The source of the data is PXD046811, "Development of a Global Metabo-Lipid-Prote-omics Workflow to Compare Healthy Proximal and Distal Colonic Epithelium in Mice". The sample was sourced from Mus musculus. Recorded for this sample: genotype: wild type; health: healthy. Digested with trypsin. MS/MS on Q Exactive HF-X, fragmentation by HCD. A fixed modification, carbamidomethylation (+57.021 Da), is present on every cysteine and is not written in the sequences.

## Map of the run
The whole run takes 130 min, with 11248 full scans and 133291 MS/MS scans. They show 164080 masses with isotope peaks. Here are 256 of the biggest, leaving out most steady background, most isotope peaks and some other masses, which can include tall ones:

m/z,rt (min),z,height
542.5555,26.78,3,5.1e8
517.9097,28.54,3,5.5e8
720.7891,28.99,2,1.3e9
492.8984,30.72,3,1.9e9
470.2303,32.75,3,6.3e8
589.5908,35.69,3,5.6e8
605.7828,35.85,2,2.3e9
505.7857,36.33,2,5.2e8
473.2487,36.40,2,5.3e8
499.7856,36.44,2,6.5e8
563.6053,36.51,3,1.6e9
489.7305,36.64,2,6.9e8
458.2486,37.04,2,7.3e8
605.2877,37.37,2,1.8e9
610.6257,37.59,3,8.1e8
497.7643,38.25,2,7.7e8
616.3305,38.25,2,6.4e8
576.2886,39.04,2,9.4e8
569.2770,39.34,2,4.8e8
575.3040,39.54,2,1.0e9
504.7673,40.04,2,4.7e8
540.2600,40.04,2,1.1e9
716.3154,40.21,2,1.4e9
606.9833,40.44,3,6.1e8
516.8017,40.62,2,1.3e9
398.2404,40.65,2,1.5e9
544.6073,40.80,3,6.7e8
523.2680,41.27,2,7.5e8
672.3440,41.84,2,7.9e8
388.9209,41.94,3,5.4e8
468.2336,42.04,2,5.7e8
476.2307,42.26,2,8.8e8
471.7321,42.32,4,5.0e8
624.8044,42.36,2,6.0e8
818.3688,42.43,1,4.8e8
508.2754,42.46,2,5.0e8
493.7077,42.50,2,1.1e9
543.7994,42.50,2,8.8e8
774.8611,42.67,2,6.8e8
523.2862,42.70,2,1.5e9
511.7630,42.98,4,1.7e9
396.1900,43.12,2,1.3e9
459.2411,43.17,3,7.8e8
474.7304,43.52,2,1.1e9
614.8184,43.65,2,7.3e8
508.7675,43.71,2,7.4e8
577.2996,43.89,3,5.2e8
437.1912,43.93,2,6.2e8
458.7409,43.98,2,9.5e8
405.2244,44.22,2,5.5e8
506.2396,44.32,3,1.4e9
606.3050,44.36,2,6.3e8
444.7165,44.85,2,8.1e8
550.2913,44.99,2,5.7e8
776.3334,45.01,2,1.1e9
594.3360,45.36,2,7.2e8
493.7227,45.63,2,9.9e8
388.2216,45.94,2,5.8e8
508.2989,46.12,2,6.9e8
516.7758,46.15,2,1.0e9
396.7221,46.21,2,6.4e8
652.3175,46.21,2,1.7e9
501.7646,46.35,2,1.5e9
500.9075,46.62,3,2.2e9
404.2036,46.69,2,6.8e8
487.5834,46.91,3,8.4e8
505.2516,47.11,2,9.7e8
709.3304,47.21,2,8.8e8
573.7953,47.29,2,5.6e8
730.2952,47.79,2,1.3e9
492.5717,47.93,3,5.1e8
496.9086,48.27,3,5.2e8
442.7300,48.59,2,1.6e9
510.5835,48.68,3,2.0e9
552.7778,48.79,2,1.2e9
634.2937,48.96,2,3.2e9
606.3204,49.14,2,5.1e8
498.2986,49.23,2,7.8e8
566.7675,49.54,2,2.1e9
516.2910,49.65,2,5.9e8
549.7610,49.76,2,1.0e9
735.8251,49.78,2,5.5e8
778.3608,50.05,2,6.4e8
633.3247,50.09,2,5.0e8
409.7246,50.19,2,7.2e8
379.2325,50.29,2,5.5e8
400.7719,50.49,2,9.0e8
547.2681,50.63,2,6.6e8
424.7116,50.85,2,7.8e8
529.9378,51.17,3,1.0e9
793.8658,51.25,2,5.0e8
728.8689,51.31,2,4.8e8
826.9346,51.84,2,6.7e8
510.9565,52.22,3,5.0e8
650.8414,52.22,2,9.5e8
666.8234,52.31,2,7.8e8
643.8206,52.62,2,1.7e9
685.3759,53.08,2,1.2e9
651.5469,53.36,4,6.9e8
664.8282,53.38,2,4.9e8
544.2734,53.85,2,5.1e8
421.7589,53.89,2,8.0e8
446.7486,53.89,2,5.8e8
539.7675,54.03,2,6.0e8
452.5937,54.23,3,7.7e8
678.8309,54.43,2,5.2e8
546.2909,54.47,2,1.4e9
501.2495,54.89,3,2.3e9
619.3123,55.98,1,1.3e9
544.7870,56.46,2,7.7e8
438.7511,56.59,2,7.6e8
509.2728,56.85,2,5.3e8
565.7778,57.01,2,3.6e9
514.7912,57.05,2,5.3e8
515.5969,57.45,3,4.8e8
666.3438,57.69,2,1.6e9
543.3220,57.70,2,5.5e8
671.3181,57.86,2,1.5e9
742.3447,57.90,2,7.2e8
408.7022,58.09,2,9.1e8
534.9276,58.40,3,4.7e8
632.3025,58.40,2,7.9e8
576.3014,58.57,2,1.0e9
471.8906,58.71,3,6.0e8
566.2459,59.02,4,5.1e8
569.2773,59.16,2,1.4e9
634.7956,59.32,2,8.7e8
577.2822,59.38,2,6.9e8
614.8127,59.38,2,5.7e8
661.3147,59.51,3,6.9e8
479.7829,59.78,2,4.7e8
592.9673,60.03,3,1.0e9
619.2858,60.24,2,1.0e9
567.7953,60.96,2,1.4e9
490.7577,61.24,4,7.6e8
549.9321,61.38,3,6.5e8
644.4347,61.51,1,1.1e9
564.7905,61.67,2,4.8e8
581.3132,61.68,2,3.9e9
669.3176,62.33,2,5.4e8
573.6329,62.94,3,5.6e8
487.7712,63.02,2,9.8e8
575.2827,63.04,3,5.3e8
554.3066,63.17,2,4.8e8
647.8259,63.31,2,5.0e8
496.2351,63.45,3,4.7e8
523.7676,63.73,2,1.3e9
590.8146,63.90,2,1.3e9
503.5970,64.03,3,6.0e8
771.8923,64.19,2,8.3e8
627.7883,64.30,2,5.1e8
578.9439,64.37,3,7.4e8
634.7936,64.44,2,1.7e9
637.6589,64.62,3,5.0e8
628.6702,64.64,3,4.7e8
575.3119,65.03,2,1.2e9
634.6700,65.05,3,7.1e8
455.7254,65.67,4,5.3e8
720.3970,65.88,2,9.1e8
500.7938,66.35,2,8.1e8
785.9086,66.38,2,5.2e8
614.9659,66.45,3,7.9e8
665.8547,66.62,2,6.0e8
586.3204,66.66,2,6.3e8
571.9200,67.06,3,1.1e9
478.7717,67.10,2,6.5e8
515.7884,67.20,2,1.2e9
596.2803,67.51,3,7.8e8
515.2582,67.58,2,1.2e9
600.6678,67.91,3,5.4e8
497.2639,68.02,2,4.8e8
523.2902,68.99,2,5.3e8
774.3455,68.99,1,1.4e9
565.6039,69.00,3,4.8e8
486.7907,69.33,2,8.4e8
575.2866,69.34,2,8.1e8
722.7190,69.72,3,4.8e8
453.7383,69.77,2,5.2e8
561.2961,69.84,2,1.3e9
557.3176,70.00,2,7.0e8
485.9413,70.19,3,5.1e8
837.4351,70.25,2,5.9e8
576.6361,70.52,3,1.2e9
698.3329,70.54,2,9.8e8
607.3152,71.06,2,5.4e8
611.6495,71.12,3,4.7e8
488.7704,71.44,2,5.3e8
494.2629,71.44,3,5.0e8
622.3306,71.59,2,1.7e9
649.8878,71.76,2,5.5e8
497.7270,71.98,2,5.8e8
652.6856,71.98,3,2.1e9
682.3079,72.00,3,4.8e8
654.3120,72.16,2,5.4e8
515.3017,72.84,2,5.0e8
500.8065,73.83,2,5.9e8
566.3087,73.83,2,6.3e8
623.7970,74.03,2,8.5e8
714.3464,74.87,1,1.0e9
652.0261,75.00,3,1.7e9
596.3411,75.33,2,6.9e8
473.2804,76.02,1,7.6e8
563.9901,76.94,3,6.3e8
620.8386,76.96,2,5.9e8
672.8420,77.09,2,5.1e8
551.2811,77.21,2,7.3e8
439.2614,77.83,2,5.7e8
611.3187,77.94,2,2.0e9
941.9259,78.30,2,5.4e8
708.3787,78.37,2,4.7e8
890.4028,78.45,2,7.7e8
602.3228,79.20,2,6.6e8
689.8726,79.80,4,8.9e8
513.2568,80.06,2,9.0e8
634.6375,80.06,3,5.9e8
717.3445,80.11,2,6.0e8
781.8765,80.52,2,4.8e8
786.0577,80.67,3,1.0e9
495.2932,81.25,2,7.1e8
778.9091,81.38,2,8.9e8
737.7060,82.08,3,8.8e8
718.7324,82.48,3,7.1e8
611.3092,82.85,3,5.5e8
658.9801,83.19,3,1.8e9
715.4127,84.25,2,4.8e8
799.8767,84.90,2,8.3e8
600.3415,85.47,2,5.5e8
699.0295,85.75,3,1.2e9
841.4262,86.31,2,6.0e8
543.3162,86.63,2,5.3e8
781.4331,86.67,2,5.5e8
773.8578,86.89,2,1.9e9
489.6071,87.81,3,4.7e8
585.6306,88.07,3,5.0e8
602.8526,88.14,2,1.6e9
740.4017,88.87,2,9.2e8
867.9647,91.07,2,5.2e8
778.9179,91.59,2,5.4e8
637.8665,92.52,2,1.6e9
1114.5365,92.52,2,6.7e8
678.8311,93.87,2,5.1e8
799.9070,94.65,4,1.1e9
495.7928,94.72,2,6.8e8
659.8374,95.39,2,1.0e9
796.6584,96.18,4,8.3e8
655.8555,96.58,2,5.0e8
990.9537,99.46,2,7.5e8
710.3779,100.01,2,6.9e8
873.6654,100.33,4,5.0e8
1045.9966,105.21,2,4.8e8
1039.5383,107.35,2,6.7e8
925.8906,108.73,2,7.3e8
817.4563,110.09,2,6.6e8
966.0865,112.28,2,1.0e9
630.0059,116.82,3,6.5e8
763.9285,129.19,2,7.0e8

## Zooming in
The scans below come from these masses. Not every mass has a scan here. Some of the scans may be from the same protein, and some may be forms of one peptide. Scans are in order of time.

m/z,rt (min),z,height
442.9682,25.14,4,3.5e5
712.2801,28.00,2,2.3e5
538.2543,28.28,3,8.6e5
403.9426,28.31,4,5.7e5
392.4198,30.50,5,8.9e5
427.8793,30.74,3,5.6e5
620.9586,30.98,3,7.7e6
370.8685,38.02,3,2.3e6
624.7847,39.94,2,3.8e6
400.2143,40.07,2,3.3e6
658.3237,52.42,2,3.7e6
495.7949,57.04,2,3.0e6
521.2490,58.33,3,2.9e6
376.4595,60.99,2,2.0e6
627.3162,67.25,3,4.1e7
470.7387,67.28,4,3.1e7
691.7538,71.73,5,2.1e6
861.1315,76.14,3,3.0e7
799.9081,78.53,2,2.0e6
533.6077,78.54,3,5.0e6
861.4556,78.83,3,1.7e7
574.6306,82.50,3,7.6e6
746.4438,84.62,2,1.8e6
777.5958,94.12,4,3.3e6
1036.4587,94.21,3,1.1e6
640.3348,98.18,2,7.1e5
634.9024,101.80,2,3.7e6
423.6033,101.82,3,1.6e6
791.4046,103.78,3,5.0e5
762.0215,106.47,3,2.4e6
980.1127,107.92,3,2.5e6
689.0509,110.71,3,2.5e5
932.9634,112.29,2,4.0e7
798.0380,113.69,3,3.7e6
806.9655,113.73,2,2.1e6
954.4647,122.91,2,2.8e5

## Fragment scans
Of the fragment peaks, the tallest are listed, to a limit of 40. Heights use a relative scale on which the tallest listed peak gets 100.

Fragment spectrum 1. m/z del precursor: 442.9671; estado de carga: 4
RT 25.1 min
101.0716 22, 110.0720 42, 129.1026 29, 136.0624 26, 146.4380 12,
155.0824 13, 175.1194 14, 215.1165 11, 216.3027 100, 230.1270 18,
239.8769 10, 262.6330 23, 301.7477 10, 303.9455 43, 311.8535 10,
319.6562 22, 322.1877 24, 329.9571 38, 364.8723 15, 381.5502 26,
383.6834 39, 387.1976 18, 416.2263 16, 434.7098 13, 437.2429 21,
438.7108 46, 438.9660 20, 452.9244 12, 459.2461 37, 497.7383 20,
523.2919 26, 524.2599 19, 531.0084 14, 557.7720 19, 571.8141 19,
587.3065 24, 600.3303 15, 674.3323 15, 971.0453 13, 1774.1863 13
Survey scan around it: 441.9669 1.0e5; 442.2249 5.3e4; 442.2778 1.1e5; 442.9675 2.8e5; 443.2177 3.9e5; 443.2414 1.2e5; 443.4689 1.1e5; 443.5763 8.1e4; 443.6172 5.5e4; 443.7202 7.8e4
Explained peaks:
101.0716 immonium Q
110.0720 immonium H
175.1194 y1
230.1270 y3 2+
262.6330 b4 2+
319.6562 b5 2+
322.1877 y2
383.6834 b6 2+
387.1976 b3
438.7108 precursor-NH3 4+
438.9660 precursor-NH3 4+ M+1
459.2461 y3
497.7383 b8 2+
524.2599 b4
557.7720 y9-NH3 2+
587.3065 y4
674.3323 y5
What it could be:
#1 RTEHNQVETSQHFR | 99%
Protein: Isoform Epsilon of Lamina-associated polypeptide 2, isoforms beta/delta/epsilon/gamma (Tmpo, Q61029-3)

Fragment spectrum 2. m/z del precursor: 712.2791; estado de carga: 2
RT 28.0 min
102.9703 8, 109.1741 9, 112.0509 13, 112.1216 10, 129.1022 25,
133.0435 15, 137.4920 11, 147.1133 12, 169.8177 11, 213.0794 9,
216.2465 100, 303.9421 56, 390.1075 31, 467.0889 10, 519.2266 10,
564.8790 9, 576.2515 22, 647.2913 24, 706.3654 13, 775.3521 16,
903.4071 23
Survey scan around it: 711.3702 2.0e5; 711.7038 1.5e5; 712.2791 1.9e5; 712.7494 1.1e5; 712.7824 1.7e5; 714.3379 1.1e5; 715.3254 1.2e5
Explained peaks:
133.0435 a1
390.1075 b3
519.2266 y4
576.2515 y5
647.2913 y6
775.3521 y7
903.4071 y8
What it could be:
#1 CNDMQQAGSCPR | 99%
Protein: RING finger protein unkempt homolog (Unk, Q8BL48)

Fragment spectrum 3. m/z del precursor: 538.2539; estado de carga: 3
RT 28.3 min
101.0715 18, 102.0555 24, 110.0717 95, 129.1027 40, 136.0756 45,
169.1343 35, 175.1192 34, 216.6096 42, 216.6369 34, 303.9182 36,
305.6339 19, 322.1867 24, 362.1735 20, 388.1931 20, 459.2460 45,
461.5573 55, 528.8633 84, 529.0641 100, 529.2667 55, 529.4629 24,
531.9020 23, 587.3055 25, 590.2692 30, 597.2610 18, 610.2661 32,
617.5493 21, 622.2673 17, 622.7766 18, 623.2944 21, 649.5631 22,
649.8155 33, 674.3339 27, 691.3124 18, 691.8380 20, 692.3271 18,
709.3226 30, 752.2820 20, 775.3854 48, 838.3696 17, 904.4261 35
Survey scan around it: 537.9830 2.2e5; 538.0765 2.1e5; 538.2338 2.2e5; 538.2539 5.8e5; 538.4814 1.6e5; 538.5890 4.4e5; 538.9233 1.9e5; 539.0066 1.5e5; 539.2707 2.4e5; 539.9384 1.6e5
Relative to scan 1, this peptide measures about 156.10 Da lighter. The peaks in common include scan 1's y1, y2, y3, y4 and y5. Moved by the same mass, divided by the ion's charge: that scan's b6 2+ to 305.6339 (b5 2+ here).
Explained peaks:
101.0715 immonium Q
102.0555 immonium E
110.0717 immonium H
175.1192 y1
305.6339 b5 2+
322.1867 y2
388.1931 y6 2+
459.2460 y3
461.5573 y11 3+
587.3055 y4
610.2661 b5
623.2944 y10 2+
674.3339 y5
691.3124 b6-H2O
691.8380 y11 2+
709.3226 b6
775.3854 y6
838.3696 b7
904.4261 y7
What it could be:
#1 TEHNQVETSQHFR | 99%
Protein: Isoform Epsilon of Lamina-associated polypeptide 2, isoforms beta/delta/epsilon/gamma (Tmpo, Q61029-3)

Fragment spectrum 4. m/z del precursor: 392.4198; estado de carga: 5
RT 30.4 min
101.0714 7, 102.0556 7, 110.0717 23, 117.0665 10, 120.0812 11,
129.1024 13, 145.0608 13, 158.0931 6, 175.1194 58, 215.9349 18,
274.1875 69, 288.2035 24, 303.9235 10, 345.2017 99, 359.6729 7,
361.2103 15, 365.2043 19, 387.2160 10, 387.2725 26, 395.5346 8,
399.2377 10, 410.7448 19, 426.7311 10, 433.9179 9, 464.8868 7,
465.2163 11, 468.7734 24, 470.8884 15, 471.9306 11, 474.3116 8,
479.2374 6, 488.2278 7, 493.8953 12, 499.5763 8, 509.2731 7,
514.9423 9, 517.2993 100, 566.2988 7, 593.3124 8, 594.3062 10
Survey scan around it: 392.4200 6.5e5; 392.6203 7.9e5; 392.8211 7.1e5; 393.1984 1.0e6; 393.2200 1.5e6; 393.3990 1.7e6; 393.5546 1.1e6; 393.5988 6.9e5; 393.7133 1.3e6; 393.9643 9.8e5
Explained peaks:
101.0714 immonium Q
102.0556 immonium E
110.0717 immonium H
158.0931 y1-NH3
175.1194 y1
288.2035 y2
361.2103 b6 2+
399.2377 y3-NH3
410.7448 b7 2+
433.9179 b11 3+
471.9306 b12 3+
514.9423 b13 3+
593.3124 b5
What it could be:
#1 RAEVHKVPRPENEQLR | 99%
Protein: Protein LSM14 homolog A (Lsm14a, Q8K2F8)

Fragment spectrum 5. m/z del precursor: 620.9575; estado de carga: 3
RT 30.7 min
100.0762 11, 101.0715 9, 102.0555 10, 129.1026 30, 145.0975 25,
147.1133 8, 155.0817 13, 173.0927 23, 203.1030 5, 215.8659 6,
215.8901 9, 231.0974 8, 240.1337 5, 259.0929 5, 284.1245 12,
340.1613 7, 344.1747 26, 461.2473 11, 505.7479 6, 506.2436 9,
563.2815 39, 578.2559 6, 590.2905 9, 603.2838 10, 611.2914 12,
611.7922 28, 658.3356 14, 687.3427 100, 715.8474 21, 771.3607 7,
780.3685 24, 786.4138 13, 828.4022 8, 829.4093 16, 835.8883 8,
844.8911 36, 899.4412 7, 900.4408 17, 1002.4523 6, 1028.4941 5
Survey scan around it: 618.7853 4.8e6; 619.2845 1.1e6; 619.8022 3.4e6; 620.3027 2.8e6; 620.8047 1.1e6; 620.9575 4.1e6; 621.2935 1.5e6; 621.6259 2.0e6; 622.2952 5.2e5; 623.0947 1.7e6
Explained peaks:
101.0715 immonium Q
102.0555 immonium E
145.0975 a2
155.0817 b2-H2O
173.0927 b2
203.1030 int. TE-CO
231.0974 int. TE
259.0929 int. EE
284.1245 b3-H2O
344.1747 y6 2+
461.2473 y4
590.2905 y5
658.3356 y12 2+
687.3427 y6
715.8474 y13 2+
771.3607 y14-H2O 2+
780.3685 y14 2+
786.4138 y7
835.8883 y15-H2O 2+
844.8911 y15 2+
What it could be:
#1 ATEEDGSEQKVPEATNR | 99%
Protein: Antithrombin-III (Serpinc1, P32261)

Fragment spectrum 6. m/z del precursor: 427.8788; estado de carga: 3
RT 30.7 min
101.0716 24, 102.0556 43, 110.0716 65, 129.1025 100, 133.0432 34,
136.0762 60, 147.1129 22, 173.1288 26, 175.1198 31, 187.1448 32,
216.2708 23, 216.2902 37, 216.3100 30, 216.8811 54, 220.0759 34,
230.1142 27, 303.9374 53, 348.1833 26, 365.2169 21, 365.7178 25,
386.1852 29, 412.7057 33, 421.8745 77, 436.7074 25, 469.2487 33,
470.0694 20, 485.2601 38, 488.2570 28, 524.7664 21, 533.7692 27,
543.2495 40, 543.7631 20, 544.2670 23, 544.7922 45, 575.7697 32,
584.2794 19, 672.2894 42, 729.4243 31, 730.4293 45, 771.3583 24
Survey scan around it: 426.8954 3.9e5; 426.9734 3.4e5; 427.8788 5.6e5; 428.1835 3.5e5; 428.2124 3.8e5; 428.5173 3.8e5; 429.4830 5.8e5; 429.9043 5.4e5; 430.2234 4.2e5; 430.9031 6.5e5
Explained peaks:
101.0716 a1
102.0556 immonium E
136.0762 immonium Y
175.1198 y1
348.1833 y5 2+
412.7057 y6 2+
421.8745 precursor-H2O 3+
469.2487 y7 2+
524.7664 y8-H2O 2+
533.7692 y8 2+
What it could be:
#1 QSELESNYRR | 99%
Protein: Protein OS-9 (Os9, Q8K2C7)

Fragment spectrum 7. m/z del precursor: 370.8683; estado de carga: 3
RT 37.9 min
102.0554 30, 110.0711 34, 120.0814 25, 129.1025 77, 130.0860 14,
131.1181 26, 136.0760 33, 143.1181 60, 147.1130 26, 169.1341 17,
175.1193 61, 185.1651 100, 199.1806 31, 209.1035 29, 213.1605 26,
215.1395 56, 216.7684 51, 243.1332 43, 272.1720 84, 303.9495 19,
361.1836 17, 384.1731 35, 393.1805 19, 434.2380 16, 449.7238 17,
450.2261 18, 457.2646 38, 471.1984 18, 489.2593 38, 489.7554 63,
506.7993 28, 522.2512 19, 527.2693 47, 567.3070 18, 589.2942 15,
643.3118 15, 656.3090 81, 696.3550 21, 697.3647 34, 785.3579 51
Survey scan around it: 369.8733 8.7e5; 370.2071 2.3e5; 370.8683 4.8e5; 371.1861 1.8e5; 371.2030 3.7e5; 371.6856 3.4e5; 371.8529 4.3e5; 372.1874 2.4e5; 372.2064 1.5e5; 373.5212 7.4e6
Explained peaks:
102.0554 immonium E
110.0711 immonium H
175.1193 y1
185.1651 a2
213.1605 b2
384.1731 y7-H2O 2+
393.1805 y7 2+
449.7238 y8 2+
450.2261 y8 2+ M+1
527.2693 y5
656.3090 y6
785.3579 y7
What it could be:
#1 VLLEEGSAHR | 99%
Protein: Ubiquitin-like protein 4A (Ubl4a, P21126)

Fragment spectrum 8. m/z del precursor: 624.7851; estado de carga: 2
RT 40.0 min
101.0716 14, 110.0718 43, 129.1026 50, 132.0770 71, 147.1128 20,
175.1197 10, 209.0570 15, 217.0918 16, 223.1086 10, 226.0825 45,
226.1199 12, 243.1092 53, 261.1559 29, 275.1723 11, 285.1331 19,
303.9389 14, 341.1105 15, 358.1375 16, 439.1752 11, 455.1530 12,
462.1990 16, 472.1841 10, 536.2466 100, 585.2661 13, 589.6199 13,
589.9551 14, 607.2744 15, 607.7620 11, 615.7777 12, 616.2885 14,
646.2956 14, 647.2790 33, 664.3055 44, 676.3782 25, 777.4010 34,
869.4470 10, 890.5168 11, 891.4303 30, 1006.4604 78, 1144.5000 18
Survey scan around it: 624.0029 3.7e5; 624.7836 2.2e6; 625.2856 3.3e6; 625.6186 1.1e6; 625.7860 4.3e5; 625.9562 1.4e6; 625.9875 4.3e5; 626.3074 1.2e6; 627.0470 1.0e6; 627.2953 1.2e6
Explained peaks:
101.0716 immonium Q
129.1026 y1-H2O
147.1128 y1
226.0825 b2-NH3
243.1092 b2
261.1559 y2
341.1105 b3-NH3
358.1375 b3
455.1530 b4-NH3
462.1990 y3-NH3
472.1841 b4
536.2466 y4
585.2661 b5
615.7777 precursor-H2O 2+
647.2790 y5-NH3
664.3055 y5
891.4303 y7
1006.4604 y8
What it could be:
#1 NQDNLQGW[Dioxidation]NK | 90%
Protein: UMP-CMP kinase (Cmpk1, Q9DBP5)

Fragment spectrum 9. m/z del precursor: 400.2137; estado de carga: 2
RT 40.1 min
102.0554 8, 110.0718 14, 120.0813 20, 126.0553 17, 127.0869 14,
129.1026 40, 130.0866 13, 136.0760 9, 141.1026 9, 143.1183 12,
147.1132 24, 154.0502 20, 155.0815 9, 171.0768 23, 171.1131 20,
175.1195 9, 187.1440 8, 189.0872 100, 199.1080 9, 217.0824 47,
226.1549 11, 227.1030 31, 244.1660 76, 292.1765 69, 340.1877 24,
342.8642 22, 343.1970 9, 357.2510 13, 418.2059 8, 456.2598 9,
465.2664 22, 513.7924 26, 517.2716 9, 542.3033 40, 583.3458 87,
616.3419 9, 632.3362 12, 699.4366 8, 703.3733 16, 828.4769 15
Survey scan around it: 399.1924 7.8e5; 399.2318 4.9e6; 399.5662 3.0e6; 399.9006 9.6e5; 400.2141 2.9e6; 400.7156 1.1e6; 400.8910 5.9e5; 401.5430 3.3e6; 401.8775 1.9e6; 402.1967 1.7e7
Explained peaks:
102.0554 immonium E
129.1026 y1-H2O
130.0866 y1-NH3
147.1132 y1
189.0872 a2
199.1080 int. PE-CO
217.0824 b2
226.1549 y2-H2O
227.1030 int. PE
244.1660 y2
292.1765 y5 2+
340.1877 int. ELP
583.3458 y5
What it could be:
#1 SELPEPK | 80%
Protein: CASP8-associated protein 2 (Casp8ap2, Q9WUF3), if the peptide is right

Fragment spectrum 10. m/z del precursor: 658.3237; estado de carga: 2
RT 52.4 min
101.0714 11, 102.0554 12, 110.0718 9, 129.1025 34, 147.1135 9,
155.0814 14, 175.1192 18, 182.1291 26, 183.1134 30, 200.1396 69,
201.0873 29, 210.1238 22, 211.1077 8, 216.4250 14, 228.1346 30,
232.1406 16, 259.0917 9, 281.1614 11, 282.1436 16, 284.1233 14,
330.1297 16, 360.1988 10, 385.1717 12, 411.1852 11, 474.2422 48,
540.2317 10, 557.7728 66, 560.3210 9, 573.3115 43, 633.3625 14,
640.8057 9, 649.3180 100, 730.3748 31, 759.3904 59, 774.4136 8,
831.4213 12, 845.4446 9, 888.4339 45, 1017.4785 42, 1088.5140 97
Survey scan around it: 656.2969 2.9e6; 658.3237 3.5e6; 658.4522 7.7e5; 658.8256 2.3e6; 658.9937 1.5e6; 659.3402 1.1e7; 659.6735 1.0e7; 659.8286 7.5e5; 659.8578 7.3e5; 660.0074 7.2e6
Explained peaks:
101.0714 a1
102.0554 immonium E
175.1192 y1
200.1396 a2
201.0873 int. AE
210.1238 b2-H2O
211.1077 b2-NH3
228.1346 b2
232.1406 y2
259.0917 int. EE
281.1614 b3-H2O
282.1436 b3-NH3
330.1297 int. AEE
360.1988 y3
411.1852 b4-NH3
474.2422 y4
540.2317 b5-NH3
573.3115 y5
649.3180 precursor-H2O 2+
759.3904 y6
888.4339 y7
1017.4785 y8
1088.5140 y9
What it could be:
#1 QVAEEWVNQGR | 99%
Protein: N-acetylneuraminate lyase (Npl, Q9DCJ9)

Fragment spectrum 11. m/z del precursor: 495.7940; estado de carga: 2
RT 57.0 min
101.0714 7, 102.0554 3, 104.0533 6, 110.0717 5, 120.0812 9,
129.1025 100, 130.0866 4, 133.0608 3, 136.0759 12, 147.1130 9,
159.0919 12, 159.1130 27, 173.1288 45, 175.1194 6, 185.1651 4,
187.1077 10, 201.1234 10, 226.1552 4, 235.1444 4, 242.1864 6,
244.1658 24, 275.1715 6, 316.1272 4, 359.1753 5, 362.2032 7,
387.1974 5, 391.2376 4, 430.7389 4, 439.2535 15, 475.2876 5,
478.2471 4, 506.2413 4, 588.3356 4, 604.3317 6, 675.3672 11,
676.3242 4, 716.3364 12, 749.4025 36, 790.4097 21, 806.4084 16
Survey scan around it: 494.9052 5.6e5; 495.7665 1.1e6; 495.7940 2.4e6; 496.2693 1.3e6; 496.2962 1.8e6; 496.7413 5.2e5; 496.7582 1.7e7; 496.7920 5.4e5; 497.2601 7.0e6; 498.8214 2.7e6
Explained peaks:
104.0533 immonium M
120.0812 immonium F
129.1025 y1-H2O
130.0866 y1-NH3
147.1130 y1
226.1552 y2-H2O
242.1864 b2
244.1658 y2
359.1753 int. GGML
391.2376 y3
430.7389 y8-NH3 2+
439.2535 y8 2+
749.4025 y7
What it could be:
#1 LKGGMLFPK | 99%
Protein: Beta-glucuronidase (Gusb, P12265)

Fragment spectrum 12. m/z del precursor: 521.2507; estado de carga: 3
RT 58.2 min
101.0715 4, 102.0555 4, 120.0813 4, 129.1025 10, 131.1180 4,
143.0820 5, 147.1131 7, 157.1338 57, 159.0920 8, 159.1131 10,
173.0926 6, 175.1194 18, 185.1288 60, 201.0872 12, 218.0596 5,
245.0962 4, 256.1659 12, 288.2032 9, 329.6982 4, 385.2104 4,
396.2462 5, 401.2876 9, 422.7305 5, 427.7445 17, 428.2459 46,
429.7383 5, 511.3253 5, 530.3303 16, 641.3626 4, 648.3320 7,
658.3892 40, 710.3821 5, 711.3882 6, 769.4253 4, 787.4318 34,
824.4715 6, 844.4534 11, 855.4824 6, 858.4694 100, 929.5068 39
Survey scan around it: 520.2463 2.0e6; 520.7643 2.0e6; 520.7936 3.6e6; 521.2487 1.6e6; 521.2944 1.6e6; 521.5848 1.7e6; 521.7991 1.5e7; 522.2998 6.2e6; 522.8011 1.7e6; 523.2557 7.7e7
Explained peaks:
102.0555 immonium E
159.0920 immonium W
175.1194 y1
422.7305 y7 2+
648.3320 y5
844.4534 y7
What it could be:
#1 LCEEWPVDETKR | 90%
Protein: Ubiquinol-cytochrome c reductase complex assembly factor 2 (Uqcc2, Q9CQY6)
Likely interfering peptide: LAAEQELIR [z=2] - b2 185.1288, b3 256.1659, y2 288.2032, b4 385.2104, y3 401.2876, y4 530.3303, y5 658.3892, y6 787.4318, y7 858.4694, y8 929.5068

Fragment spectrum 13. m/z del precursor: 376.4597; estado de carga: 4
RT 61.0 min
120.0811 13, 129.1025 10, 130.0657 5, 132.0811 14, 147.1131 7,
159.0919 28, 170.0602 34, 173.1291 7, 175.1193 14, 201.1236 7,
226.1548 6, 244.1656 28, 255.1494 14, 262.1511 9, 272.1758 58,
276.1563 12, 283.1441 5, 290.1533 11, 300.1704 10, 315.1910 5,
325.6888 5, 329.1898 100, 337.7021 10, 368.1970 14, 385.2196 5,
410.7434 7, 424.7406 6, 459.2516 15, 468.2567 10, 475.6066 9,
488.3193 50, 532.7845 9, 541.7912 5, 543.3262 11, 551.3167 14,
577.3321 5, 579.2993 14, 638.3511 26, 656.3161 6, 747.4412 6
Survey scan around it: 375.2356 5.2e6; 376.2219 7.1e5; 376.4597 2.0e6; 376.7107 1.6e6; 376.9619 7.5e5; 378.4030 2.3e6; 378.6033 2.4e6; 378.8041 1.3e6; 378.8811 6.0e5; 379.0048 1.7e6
Explained peaks: no assignments
What it could be: unassigned

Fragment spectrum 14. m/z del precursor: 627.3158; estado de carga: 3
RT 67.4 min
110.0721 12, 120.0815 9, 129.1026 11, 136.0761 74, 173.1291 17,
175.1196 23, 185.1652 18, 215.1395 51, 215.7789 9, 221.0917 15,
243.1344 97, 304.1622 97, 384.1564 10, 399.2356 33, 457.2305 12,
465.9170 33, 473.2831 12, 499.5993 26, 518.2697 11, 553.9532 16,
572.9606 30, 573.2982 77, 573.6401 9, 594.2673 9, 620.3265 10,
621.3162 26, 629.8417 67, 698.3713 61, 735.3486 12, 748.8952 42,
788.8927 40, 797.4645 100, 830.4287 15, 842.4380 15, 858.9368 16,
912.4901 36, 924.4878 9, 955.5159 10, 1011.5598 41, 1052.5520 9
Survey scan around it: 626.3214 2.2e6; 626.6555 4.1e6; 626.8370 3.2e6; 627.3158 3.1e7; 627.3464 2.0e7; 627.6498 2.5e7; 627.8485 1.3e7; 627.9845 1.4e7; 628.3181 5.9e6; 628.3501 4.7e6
Explained peaks:
110.0721 immonium H
136.0761 immonium Y
175.1196 y1
221.0917 b2
304.1622 y2
384.1564 b3
499.5993 y13 3+
553.9532 y14 3+
572.9606 y15 3+
573.2982 y10 2+
621.3162 precursor-H2O 3+
629.8417 y11 2+
698.3713 y12 2+
735.3486 b6
748.8952 y13 2+
788.8927 b14 2+
830.4287 y14 2+
858.9368 y15 2+
912.4901 y7-H2O
What it could be:
#1 YGYTHLSAGELLRDER | 99%
Protein: UMP-CMP kinase (Cmpk1, Q9DBP5)
Likely interfering peptide: LEVDPNIQAVR [z=2] - b2 243.1344, b4 457.2305, y4 473.2831, y7 797.4645, y9 1011.5598

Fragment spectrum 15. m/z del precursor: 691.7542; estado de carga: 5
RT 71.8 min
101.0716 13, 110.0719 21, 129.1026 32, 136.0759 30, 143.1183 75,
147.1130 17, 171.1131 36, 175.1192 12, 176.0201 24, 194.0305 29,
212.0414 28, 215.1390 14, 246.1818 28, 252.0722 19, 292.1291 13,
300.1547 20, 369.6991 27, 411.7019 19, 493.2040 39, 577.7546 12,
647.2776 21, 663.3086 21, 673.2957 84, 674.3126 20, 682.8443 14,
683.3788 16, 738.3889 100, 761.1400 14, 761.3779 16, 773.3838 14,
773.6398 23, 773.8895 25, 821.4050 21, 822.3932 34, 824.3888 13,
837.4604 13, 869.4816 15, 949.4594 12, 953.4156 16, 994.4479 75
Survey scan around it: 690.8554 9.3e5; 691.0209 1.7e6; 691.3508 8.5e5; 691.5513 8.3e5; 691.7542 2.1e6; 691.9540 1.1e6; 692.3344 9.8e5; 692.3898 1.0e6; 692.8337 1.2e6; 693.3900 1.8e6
Explained peaks:
101.0716 immonium Q
110.0719 immonium H
136.0759 immonium Y
143.1183 a2
171.1131 b2
175.1192 y1
300.1547 b3
369.6991 y6 2+
738.3889 y6
837.4604 y7
What it could be:
#1 GIELAVRPHSAPEYKDETMTVYQVPIHSER picked at isotope +2 | 60%
Protein: Zinc phosphodiesterase ELAC protein 2 (Elac2, Q80Y81), if the peptide is right

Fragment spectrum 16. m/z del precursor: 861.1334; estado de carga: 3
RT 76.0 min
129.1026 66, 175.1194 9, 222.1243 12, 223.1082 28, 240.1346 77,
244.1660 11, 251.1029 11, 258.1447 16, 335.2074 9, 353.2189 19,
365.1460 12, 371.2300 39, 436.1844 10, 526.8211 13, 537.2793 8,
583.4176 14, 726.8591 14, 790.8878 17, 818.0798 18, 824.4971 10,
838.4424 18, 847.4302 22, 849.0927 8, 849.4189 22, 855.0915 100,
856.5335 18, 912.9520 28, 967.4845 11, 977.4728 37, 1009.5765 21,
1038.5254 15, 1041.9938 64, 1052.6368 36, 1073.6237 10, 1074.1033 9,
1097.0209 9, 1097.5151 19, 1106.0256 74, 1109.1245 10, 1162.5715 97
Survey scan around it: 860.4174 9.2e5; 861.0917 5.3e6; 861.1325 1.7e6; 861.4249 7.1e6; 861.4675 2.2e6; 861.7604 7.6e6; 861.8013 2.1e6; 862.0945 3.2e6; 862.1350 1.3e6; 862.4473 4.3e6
Explained peaks:
129.1026 y1-H2O
223.1082 a2
251.1029 b2
365.1460 b3
436.1844 b4
526.8211 y10 2+
583.4176 y5
824.4971 y15 2+
1009.5765 y18 2+
1052.6368 y10
1109.1245 y20 2+
What it could be:
#1 SYNAQNQQRPLTQPVSGEPLLLK | 90%
Protein: Cell surface A33 antigen (Gpa33, Q9JKA5)
Likely interfering peptide: EKLQEEMLQREEAESTLQSFR [z=3] - y1 175.1194, b2 258.1447, b3 371.2300, y4 537.2793, y7 838.4424, y8 967.4845, y9 1038.5254

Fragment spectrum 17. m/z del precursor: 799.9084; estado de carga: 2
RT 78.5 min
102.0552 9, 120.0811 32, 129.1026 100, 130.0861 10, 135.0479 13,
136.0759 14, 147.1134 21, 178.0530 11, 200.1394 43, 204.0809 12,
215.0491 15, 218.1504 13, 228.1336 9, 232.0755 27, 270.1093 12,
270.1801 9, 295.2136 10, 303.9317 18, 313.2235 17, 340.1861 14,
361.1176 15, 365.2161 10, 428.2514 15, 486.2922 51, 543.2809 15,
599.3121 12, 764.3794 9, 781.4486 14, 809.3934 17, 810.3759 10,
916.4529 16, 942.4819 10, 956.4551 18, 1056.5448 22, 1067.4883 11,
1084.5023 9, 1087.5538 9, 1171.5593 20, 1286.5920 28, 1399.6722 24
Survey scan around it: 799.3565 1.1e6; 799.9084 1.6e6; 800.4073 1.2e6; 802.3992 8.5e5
Explained peaks:
102.0552 immonium E
120.0811 immonium F
129.1026 y1-H2O
130.0861 y1-NH3
147.1134 y1
200.1394 b2
218.1504 y2
295.2136 b3-H2O
313.2235 b3
365.2161 y3
428.2514 b4
543.2809 b5
599.3121 y5
764.3794 y13 2+
942.4819 y8
1056.5448 y9
1171.5593 y10
1286.5920 y11
1399.6722 y12
What it could be:
#1 AKLDN[Deamidated]NTELSFFAK | 95%
Protein: Isocitrate dehydrogenase [NADP] cytoplasmic (Idh1, O88844)

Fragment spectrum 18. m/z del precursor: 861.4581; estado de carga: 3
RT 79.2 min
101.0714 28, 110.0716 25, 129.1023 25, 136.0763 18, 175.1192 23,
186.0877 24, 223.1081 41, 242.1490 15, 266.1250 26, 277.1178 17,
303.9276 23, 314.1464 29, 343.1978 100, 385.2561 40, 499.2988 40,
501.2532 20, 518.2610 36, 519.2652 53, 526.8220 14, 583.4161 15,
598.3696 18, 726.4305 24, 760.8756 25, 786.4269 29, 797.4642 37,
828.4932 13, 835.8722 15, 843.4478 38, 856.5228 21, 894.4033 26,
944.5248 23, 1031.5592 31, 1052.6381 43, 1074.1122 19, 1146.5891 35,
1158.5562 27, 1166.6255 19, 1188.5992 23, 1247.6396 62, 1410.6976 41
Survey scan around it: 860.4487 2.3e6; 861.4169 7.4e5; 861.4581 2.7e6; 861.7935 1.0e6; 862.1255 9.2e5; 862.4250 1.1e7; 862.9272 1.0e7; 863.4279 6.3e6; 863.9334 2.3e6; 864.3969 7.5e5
Explained peaks:
101.0714 immonium Q
129.1023 y1-H2O
136.0763 immonium Y
223.1081 a2
526.8220 y10 2+
583.4161 y5
856.5228 y8
1052.6381 y10
1074.1122 y19 2+
1166.6255 y21 2+
What it could be:
#1 SYNAQN[Deamidated]QQRPLTQPVSGEPLLLK | 25%
#2 SYN[Deamidated]AQNQQRPLTQPVSGEPLLLK | 10%
#3 SYNAQ[Deamidated]NQQRPLTQPVSGEPLLLK | 5%
#4 SYNAQNQQRPLTQ[Deamidated]PVSGEPLLLK | 5%
Too few site-determining ions to place the modification firmly.
Protein: Cell surface A33 antigen (Gpa33, Q9JKA5), if the peptide is right

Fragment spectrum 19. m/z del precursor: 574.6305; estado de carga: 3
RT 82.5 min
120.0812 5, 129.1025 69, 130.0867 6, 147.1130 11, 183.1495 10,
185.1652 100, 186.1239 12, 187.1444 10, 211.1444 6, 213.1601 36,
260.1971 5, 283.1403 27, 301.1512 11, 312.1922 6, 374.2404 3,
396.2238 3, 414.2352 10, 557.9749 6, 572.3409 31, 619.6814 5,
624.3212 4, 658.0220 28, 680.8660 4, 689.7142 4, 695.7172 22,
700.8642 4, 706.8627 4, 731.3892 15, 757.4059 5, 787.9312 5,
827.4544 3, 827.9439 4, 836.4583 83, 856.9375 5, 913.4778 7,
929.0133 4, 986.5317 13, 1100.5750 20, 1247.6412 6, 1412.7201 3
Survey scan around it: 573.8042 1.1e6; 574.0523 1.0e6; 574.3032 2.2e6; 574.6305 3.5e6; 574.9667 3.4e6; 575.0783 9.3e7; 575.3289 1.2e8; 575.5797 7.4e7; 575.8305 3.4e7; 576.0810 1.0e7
Explained peaks:
120.0812 immonium F
187.1444 a2
What it could be:
#1 TISKLEYSDFSIRY | 60%
Protein: Acylphosphatase-2 (Acyp2, P56375), if the peptide is right

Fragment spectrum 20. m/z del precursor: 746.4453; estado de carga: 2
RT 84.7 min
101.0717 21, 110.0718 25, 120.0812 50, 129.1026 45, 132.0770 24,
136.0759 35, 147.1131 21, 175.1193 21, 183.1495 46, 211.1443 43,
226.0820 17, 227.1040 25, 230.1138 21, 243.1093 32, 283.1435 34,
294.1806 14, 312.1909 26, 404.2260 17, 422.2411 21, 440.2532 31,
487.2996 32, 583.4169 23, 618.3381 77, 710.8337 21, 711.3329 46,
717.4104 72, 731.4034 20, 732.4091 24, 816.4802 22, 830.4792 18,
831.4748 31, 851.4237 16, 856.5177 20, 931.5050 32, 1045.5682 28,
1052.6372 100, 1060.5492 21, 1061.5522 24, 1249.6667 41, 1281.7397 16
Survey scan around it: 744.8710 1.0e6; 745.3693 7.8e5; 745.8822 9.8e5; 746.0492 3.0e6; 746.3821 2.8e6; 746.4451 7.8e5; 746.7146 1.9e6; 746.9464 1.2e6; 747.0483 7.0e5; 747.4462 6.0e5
Explained peaks:
101.0717 immonium Q
129.1026 y1-H2O
147.1131 y1
183.1495 a2
211.1443 b2
294.1806 b3-H2O
312.1909 b3
422.2411 b4-H2O
440.2532 b4
583.4169 y5
856.5177 y8
1052.6372 y10
1281.7397 y12
What it could be:
#1 PLTQPVSGEPLLLK | 90%
Protein: Cell surface A33 antigen (Gpa33, Q9JKA5)

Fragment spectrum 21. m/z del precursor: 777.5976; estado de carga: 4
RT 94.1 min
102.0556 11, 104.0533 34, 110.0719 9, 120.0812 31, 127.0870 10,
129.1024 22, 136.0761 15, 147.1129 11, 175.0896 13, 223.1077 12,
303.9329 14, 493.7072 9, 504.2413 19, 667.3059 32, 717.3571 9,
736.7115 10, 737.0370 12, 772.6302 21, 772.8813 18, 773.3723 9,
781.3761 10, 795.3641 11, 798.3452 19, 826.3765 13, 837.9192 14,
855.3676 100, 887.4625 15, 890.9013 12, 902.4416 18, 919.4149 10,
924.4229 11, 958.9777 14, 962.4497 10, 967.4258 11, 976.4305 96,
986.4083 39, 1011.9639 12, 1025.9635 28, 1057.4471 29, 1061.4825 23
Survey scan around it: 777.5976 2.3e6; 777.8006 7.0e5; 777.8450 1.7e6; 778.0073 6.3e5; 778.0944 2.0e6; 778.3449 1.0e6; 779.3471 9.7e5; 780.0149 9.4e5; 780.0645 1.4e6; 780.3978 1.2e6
Explained peaks:
102.0556 immonium E
104.0533 immonium M
110.0719 immonium H
120.0812 immonium F
129.1024 y1-H2O
136.0761 immonium Y
147.1129 y1
493.7072 y8 2+
504.2413 y4
667.3059 y5
798.3452 y6
826.3765 b14 2+
855.3676 y7
890.9013 b15 2+
919.4149 b16 2+
967.4258 b18-H2O 2+
976.4305 b18 2+
986.4083 y8
1025.9635 b19 2+
1057.4471 y9
1061.4825 b20 2+
What it could be:
#1 DGTQKVTYMVHDFEEGGGVAMGMYNQDK | 90%
Protein: Isocitrate dehydrogenase [NADP] cytoplasmic (Idh1, O88844)

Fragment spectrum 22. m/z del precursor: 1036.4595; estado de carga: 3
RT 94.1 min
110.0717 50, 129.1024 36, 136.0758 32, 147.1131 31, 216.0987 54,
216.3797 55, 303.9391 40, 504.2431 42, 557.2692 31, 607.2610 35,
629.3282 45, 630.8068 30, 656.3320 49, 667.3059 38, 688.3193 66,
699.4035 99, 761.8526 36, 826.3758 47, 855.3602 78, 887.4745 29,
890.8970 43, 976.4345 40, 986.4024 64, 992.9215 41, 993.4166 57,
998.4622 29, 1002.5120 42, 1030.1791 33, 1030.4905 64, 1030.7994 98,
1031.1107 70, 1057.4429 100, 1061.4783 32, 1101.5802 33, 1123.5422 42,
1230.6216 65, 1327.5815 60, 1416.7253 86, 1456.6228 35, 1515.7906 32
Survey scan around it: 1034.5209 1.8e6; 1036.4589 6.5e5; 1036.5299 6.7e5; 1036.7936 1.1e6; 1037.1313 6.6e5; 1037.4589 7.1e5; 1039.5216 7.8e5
The same neutral mass as scan 21, at another charge and at about the same time. The peaks in common include scan 21's b18 2+, b20 2+, y1, y4, y5, y7, y8 and y9.
Explained peaks:
110.0717 immonium H
129.1024 y1-H2O
136.0758 immonium Y
147.1131 y1
504.2431 y4
629.3282 b6
630.8068 b11 2+
667.3059 y5
688.3193 b12 2+
761.8526 b13 2+
826.3758 b14 2+
855.3602 y7
890.8970 b15 2+
976.4345 b18 2+
986.4024 y8
992.9215 y18 2+
993.4166 y18 2+ M+1
1057.4429 y9
1061.4783 b20 2+
1123.5422 b10
1327.5815 y13
1456.6228 y14
What it could be:
#1 DGTQKVTYMVHDFEEGGGVAMGMYNQDK | 99%
Protein: Isocitrate dehydrogenase [NADP] cytoplasmic (Idh1, O88844)

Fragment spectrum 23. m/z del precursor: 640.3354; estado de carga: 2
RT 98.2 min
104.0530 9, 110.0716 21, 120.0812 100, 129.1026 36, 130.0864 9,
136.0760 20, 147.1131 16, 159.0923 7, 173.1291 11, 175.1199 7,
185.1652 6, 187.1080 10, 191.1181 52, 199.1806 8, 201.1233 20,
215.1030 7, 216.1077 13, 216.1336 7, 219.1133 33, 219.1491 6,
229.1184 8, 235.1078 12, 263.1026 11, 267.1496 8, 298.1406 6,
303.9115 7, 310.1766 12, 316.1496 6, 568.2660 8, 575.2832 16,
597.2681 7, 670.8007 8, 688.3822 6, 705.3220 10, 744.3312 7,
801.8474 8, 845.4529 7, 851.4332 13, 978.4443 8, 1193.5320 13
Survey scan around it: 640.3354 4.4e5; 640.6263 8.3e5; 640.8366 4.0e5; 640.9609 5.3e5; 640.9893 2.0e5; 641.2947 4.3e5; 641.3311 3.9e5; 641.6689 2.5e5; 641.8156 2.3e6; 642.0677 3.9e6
Explained peaks:
104.0530 immonium M
129.1026 y1-H2O
130.0864 y1-NH3
136.0760 immonium Y
147.1131 y1
201.1233 a2
229.1184 b2
298.1406 b3-H2O
316.1496 b3
575.2832 y5
851.4332 y7
What it could be:
#1 DLSLYLPAMEK | 99%
Protein: Pleckstrin homology domain-containing family A member 8 (Plekha8, Q80W71)

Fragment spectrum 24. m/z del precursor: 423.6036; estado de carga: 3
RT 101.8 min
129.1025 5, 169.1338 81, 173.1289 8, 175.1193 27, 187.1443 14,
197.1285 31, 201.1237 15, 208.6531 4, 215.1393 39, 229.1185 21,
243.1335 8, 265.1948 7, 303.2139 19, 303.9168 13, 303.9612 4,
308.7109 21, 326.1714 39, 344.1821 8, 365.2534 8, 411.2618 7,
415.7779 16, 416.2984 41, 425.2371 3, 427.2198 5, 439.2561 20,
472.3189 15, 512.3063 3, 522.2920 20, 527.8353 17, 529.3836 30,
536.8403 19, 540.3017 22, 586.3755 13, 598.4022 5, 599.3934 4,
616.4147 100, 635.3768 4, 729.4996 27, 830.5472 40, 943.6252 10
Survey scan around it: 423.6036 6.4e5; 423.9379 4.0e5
Explained peaks:
169.1338 a2
173.1289 int. IS-CO
175.1193 y1
187.1443 int. IT-CO
197.1285 b2
201.1237 int. IS
208.6531 y3 2+
215.1393 int. IT
229.1185 int. VE
243.1335 int. EI
265.1948 y4 2+
303.2139 y2
308.7109 y5 2+
326.1714 b3
344.1821 int. EIT
365.2534 y6 2+
411.2618 a4
415.7779 y7 2+
416.2984 y3
439.2561 b4
472.3189 y8 2+
512.3063 a5
522.2920 b5-H2O
527.8353 y9-H2O 2+
529.3836 y4
536.8403 y9 2+
540.3017 b5
586.3755 y10 2+
598.4022 y5-H2O
599.3934 y5-NH3
616.4147 y5
635.3768 b6-H2O
729.4996 y6
830.5472 y7
943.6252 y8
What it could be:
#1 PVEITISLLKR | 99%
Protein: UMP-CMP kinase (Cmpk1, Q9DBP5)

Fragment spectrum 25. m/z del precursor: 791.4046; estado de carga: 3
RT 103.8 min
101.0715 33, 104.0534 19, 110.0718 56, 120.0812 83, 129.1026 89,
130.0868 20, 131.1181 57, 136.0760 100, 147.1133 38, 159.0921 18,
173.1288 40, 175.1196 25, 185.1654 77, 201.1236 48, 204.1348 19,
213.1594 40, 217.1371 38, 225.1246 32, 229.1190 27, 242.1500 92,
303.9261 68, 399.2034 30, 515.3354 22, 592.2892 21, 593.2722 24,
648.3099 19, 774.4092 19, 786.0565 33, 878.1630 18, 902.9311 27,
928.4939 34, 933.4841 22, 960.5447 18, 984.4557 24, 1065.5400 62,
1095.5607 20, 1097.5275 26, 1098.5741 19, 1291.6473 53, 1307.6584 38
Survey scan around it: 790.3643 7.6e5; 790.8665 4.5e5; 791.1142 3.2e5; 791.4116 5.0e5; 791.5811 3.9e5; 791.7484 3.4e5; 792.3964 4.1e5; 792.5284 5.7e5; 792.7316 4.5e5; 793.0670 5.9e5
Explained peaks:
101.0715 immonium Q
104.0534 immonium M
129.1026 y1-H2O
130.0868 y1-NH3
136.0760 immonium Y
147.1133 y1
204.1348 y2
225.1246 b2-NH3
242.1500 b2
933.4841 y16 2+
1065.5400 y18 2+
1097.5275 y9
1307.6584 y11
What it could be:
#1 IQTYLESTKPIIDLYEEMGK picked at isotope +1 | 85%
Protein: UMP-CMP kinase (Cmpk1, Q9DBP5)

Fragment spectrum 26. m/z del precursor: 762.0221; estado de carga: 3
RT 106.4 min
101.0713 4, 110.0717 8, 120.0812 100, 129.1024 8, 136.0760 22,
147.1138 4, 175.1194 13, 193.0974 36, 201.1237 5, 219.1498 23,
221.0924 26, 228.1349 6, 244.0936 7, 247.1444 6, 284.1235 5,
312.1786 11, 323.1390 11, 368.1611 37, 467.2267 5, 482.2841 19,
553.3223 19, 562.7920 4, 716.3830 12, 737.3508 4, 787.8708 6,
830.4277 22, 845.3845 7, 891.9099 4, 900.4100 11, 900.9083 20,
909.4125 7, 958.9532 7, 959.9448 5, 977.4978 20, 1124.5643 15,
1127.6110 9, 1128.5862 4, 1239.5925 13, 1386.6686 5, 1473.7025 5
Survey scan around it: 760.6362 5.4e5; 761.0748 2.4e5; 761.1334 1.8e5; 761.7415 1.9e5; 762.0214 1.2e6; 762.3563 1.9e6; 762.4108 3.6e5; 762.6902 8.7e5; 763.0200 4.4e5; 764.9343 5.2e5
Explained peaks:
101.0713 immonium Q
110.0717 immonium H
120.0812 immonium F
136.0760 immonium Y
175.1194 y1
193.0974 a2
219.1498 int. FV-CO
221.0924 b2
228.1349 int. VQ
244.0936 int. QD
247.1444 int. FV
312.1786 y2
368.1611 b3
467.2267 b4
482.2841 y4
553.3223 y5
562.7920 y9 2+
716.3830 y6
737.3508 y12 2+
787.8708 y13 2+
830.4277 y7
845.3845 y14 2+
900.4100 y15-H2O 2+
900.9083 y15-NH3 2+
909.4125 y15 2+
958.9532 y16 2+
977.4978 y8
1124.5643 y9
1239.5925 y10
1386.6686 y11
1473.7025 y12
What it could be:
#1 GYFVQDTSFDFFNYAGLHR | 99%
Protein: Beta-glucuronidase (Gusb, P12265)

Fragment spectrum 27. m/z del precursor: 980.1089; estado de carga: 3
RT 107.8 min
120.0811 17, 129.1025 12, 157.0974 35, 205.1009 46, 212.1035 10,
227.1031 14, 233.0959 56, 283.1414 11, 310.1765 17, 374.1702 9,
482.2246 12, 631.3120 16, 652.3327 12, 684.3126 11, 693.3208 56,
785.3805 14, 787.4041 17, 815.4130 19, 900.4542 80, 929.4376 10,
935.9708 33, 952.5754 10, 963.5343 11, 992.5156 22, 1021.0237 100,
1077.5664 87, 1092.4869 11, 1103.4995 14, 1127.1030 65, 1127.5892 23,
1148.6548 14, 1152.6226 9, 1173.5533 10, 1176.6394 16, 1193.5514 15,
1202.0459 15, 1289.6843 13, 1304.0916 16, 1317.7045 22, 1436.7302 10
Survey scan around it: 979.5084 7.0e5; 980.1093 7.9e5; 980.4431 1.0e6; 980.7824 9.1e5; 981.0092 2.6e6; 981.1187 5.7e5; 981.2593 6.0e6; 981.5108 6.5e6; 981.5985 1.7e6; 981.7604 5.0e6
Explained peaks:
120.0811 immonium F
129.1025 y1-H2O
205.1009 a2
233.0959 b2
310.1765 y2
482.2246 y4
652.3327 y6
929.4376 y8
1193.5514 y10
1202.0459 y21 2+
1304.0916 y23 2+
What it could be:
#1 TMVGFGPEDDHFVAELTYNYGIGDYK | 90%
Protein: Glyoxalase domain-containing protein 4 (Glod4, Q9CPV4)

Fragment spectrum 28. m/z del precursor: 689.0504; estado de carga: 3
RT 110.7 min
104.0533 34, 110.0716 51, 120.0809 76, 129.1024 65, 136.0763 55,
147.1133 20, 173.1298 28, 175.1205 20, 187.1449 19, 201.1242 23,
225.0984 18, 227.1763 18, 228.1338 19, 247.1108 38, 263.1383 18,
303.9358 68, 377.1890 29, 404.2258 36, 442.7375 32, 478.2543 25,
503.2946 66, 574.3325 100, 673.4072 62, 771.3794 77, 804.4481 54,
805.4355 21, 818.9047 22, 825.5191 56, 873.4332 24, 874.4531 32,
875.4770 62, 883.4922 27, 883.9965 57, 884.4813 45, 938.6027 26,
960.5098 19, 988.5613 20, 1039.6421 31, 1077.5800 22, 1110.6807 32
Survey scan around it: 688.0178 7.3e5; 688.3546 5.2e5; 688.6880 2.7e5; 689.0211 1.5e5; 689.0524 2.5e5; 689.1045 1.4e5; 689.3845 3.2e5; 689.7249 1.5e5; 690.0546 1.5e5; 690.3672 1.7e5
Explained peaks:
104.0533 immonium M
136.0763 immonium Y
175.1205 y1
187.1449 a2
404.2258 y3
503.2946 y4
574.3325 y5
673.4072 y6
804.4481 y7
875.4770 y8
960.5098 b8-H2O
988.5613 y9
1077.5800 b9
What it could be:
#1 LTKEELYTVLAMVAVTQR | 90%
Protein: Synergin gamma (Synrg, Q5SV85)

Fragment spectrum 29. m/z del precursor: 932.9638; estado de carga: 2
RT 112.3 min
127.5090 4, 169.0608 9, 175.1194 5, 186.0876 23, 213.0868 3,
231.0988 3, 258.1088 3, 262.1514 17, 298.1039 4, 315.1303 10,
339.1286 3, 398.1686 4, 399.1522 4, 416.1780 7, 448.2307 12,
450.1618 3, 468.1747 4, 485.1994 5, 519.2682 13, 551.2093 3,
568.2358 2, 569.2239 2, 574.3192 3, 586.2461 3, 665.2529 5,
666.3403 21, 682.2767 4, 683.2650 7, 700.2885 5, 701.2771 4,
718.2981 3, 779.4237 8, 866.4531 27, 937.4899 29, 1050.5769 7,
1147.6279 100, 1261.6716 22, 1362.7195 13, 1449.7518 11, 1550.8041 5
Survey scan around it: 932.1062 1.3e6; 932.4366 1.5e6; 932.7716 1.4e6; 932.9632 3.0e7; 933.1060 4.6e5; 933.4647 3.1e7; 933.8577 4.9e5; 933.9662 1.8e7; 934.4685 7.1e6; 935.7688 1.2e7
Explained peaks:
169.0608 b2-NH3
175.1194 y1
186.0876 b2
213.0868 int. ET-H2O
231.0988 int. ET
258.1088 int. QE
262.1514 y2
298.1039 b3-NH3
315.1303 b3
398.1686 b4-H2O
399.1522 b4-NH3
416.1780 b4
448.2307 y3
485.1994 b5-H2O
519.2682 y4
574.3192 y10 2+
586.2461 b6-H2O
666.3403 y5
700.2885 b7-H2O
701.2771 b7-NH3
718.2981 b7
779.4237 y6
866.4531 y7
937.4899 y8
1050.5769 y9
1147.6279 y10
1261.6716 y11
1362.7195 y12
1449.7518 y13
1550.8041 y14
What it could be:
#1 GQETSTNPIASIFAWSR | 99%
Protein: Isocitrate dehydrogenase [NADP] cytoplasmic (Idh1, O88844)

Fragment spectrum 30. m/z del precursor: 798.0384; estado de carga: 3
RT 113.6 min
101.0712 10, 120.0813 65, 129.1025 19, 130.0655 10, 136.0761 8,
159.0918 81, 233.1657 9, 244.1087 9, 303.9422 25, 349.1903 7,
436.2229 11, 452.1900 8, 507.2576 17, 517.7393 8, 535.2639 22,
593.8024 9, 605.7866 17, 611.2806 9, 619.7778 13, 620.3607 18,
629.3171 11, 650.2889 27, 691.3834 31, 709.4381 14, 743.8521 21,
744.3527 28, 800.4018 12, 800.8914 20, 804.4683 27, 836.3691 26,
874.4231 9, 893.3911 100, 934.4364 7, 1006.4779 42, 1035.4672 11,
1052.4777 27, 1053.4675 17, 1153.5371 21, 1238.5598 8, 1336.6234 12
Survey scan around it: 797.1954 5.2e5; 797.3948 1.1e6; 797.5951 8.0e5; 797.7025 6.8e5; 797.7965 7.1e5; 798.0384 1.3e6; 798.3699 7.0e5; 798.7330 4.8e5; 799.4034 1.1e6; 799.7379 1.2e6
Explained peaks: no assignments
What it could be: no peptide assigned

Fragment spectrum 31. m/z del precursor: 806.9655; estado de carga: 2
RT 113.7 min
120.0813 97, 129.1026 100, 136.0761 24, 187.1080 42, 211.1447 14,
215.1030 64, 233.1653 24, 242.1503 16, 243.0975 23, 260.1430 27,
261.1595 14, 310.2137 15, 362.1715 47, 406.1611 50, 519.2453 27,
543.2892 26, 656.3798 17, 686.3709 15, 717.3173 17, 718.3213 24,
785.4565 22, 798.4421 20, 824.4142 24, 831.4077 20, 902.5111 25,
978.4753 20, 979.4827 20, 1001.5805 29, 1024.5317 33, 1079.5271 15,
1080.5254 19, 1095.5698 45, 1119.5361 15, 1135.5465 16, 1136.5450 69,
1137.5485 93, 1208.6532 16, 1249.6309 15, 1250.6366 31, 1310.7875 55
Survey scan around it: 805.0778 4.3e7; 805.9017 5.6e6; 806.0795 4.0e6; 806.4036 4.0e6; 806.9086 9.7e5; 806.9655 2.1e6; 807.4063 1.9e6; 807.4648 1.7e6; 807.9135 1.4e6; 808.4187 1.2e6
Explained peaks:
120.0813 immonium F
129.1026 y1-H2O
187.1080 y2-NH3
310.2137 int. PLV
543.2892 y7
656.3798 y8
902.5111 y10
1001.5805 y11
1310.7875 y14
What it could be:
#1 MK[Carbamyl]PLVVFVLGGPGAGK | 30%
#2 [Carbamyl]-MKPLVVFVLGGPGAGK | 5%
Too few site-determining ions to place the modification firmly.
Protein: UMP-CMP kinase (Cmpk1, Q9DBP5), if the peptide is right

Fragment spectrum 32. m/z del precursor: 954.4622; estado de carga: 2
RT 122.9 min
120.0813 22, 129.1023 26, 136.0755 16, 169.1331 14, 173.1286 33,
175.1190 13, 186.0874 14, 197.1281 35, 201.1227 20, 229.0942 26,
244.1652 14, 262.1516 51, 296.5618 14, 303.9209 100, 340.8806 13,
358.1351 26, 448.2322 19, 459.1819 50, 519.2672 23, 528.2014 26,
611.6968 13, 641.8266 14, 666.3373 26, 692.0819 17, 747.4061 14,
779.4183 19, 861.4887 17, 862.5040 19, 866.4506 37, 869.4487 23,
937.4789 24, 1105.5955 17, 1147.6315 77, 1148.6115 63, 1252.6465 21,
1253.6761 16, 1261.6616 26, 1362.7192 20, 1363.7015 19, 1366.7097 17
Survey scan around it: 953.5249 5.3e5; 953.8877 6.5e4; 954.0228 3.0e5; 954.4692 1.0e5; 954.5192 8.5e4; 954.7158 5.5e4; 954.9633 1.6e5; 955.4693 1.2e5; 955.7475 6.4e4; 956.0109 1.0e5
Relative to scan 29, the neutral mass is about 43.00 Da heavier. The peaks in common include scan 29's y4, y5, y6, y7, y8, y10, y11 and y12. Shifted by that mass: that scan's b3 to 358.1351, b4 to 459.1819.
Explained peaks:
120.0813 immonium F
173.1286 int. SI-CO
175.1190 y1
201.1227 int. SI
229.0942 b2
262.1516 y2
358.1351 b3
448.2322 y3
459.1819 b4
519.2672 y4
528.2014 b5-H2O
666.3373 y5
779.4183 y6
866.4506 y7
937.4789 y8
1147.6315 y10
1261.6616 y11
1362.7192 y12
What it could be:
#1 [Carbamyl]-GQETSTNPIASIFAWSR | 85%
Protein: Isocitrate dehydrogenase [NADP] cytoplasmic (Idh1, O88844)

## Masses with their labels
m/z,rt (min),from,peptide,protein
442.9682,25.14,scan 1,RTEHNQVETSQHFR,Tmpo
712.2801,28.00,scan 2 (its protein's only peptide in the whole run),CNDMQQAGSCPR,Unk (rests on one peptide)
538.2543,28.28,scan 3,TEHNQVETSQHFR,Tmpo
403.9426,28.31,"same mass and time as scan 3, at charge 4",TEHNQVETSQHFR,Tmpo
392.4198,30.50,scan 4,RAEVHKVPRPENEQLR,Lsm14a
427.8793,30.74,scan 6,QSELESNYRR,Os9
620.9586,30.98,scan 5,ATEEDGSEQKVPEATNR,Serpinc1
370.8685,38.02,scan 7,VLLEEGSAHR,Ubl4a
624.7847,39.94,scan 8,NQDNLQGW[Dioxidation]NK,Cmpk1
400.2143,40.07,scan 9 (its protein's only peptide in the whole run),SELPEPK (uncertain),"Casp8ap2, if the peptide is right (rests on one peptide)"
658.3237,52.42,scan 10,QVAEEWVNQGR,Npl
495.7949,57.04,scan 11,LKGGMLFPK,Gusb
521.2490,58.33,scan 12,LCEEWPVDETKR,Uqcc2
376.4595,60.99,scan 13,unknown,-
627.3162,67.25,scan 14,YGYTHLSAGELLRDER,Cmpk1
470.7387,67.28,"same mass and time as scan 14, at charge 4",YGYTHLSAGELLRDER,Cmpk1
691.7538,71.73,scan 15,GIELAVRPHSAPEYKDETMTVYQVPIHSER picked at isotope +2 (uncertain),"Elac2, if the peptide is right"
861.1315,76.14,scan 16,SYNAQNQQRPLTQPVSGEPLLLK,Gpa33
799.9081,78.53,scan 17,AKLDN[Deamidated]NTELSFFAK,Idh1
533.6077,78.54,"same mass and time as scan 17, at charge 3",AKLDN[Deamidated]NTELSFFAK,Idh1
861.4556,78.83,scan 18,SYNAQN[Deamidated]QQRPLTQPVSGEPLLLK (only a guess),"Gpa33, if the peptide is right"
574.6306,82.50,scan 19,TISKLEYSDFSIRY (uncertain),"Acyp2, if the peptide is right"
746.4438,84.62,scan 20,PLTQPVSGEPLLLK,Gpa33
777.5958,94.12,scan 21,DGTQKVTYMVHDFEEGGGVAMGMYNQDK,Idh1
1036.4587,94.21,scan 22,DGTQKVTYMVHDFEEGGGVAMGMYNQDK,Idh1
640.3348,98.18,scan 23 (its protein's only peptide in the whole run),DLSLYLPAMEK,Plekha8 (rests on one peptide)
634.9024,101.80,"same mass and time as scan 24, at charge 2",PVEITISLLKR,Cmpk1
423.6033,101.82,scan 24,PVEITISLLKR,Cmpk1
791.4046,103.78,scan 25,IQTYLESTKPIIDLYEEMGK picked at isotope +1,Cmpk1
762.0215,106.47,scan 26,GYFVQDTSFDFFNYAGLHR,Gusb
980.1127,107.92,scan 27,TMVGFGPEDDHFVAELTYNYGIGDYK,Glod4
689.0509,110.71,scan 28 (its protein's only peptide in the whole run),LTKEELYTVLAMVAVTQR,Synrg (rests on one peptide)
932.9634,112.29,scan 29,GQETSTNPIASIFAWSR,Idh1
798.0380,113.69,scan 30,unknown,-
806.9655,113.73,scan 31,MK[Carbamyl]PLVVFVLGGPGAGK (only a guess),"Cmpk1, if the peptide is right"
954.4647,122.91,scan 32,[Carbamyl]-GQETSTNPIASIFAWSR,Idh1

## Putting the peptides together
- Scans 1 and 3: 2 peptides of Isoform Epsilon of Lamina-associated polypeptide 2, isoforms beta/delta/epsilon/gamma (Tmpo, Q61029-3). These scans cover residues 215-228 of its 412 residues.
- Scans 8, 14, 24 and 25: 4 peptides of UMP-CMP kinase (Cmpk1, Q9DBP5). These scans cover residues 27-42, 64-74, 97-106 and 152-171 of its 196 residues. Scan 31 may belong here too.
- Scans 11 and 26: 2 peptides of Beta-glucuronidase (Gusb, P12265). These scans cover residues 23-31 and 197-215 of its 648 residues.
- Scans 16 and 20: 2 peptides of Cell surface A33 antigen (Gpa33, Q9JKA5). These scans cover residues 177-199 of its 319 residues. Scan 18 may belong here too.
- Scans 17, 21, 22, 29 and 32: 3 peptides of Isocitrate dehydrogenase [NADP] cytoplasmic (Idh1, O88844). These scans cover residues 160-187, 322-338 and 344-357 of its 414 residues.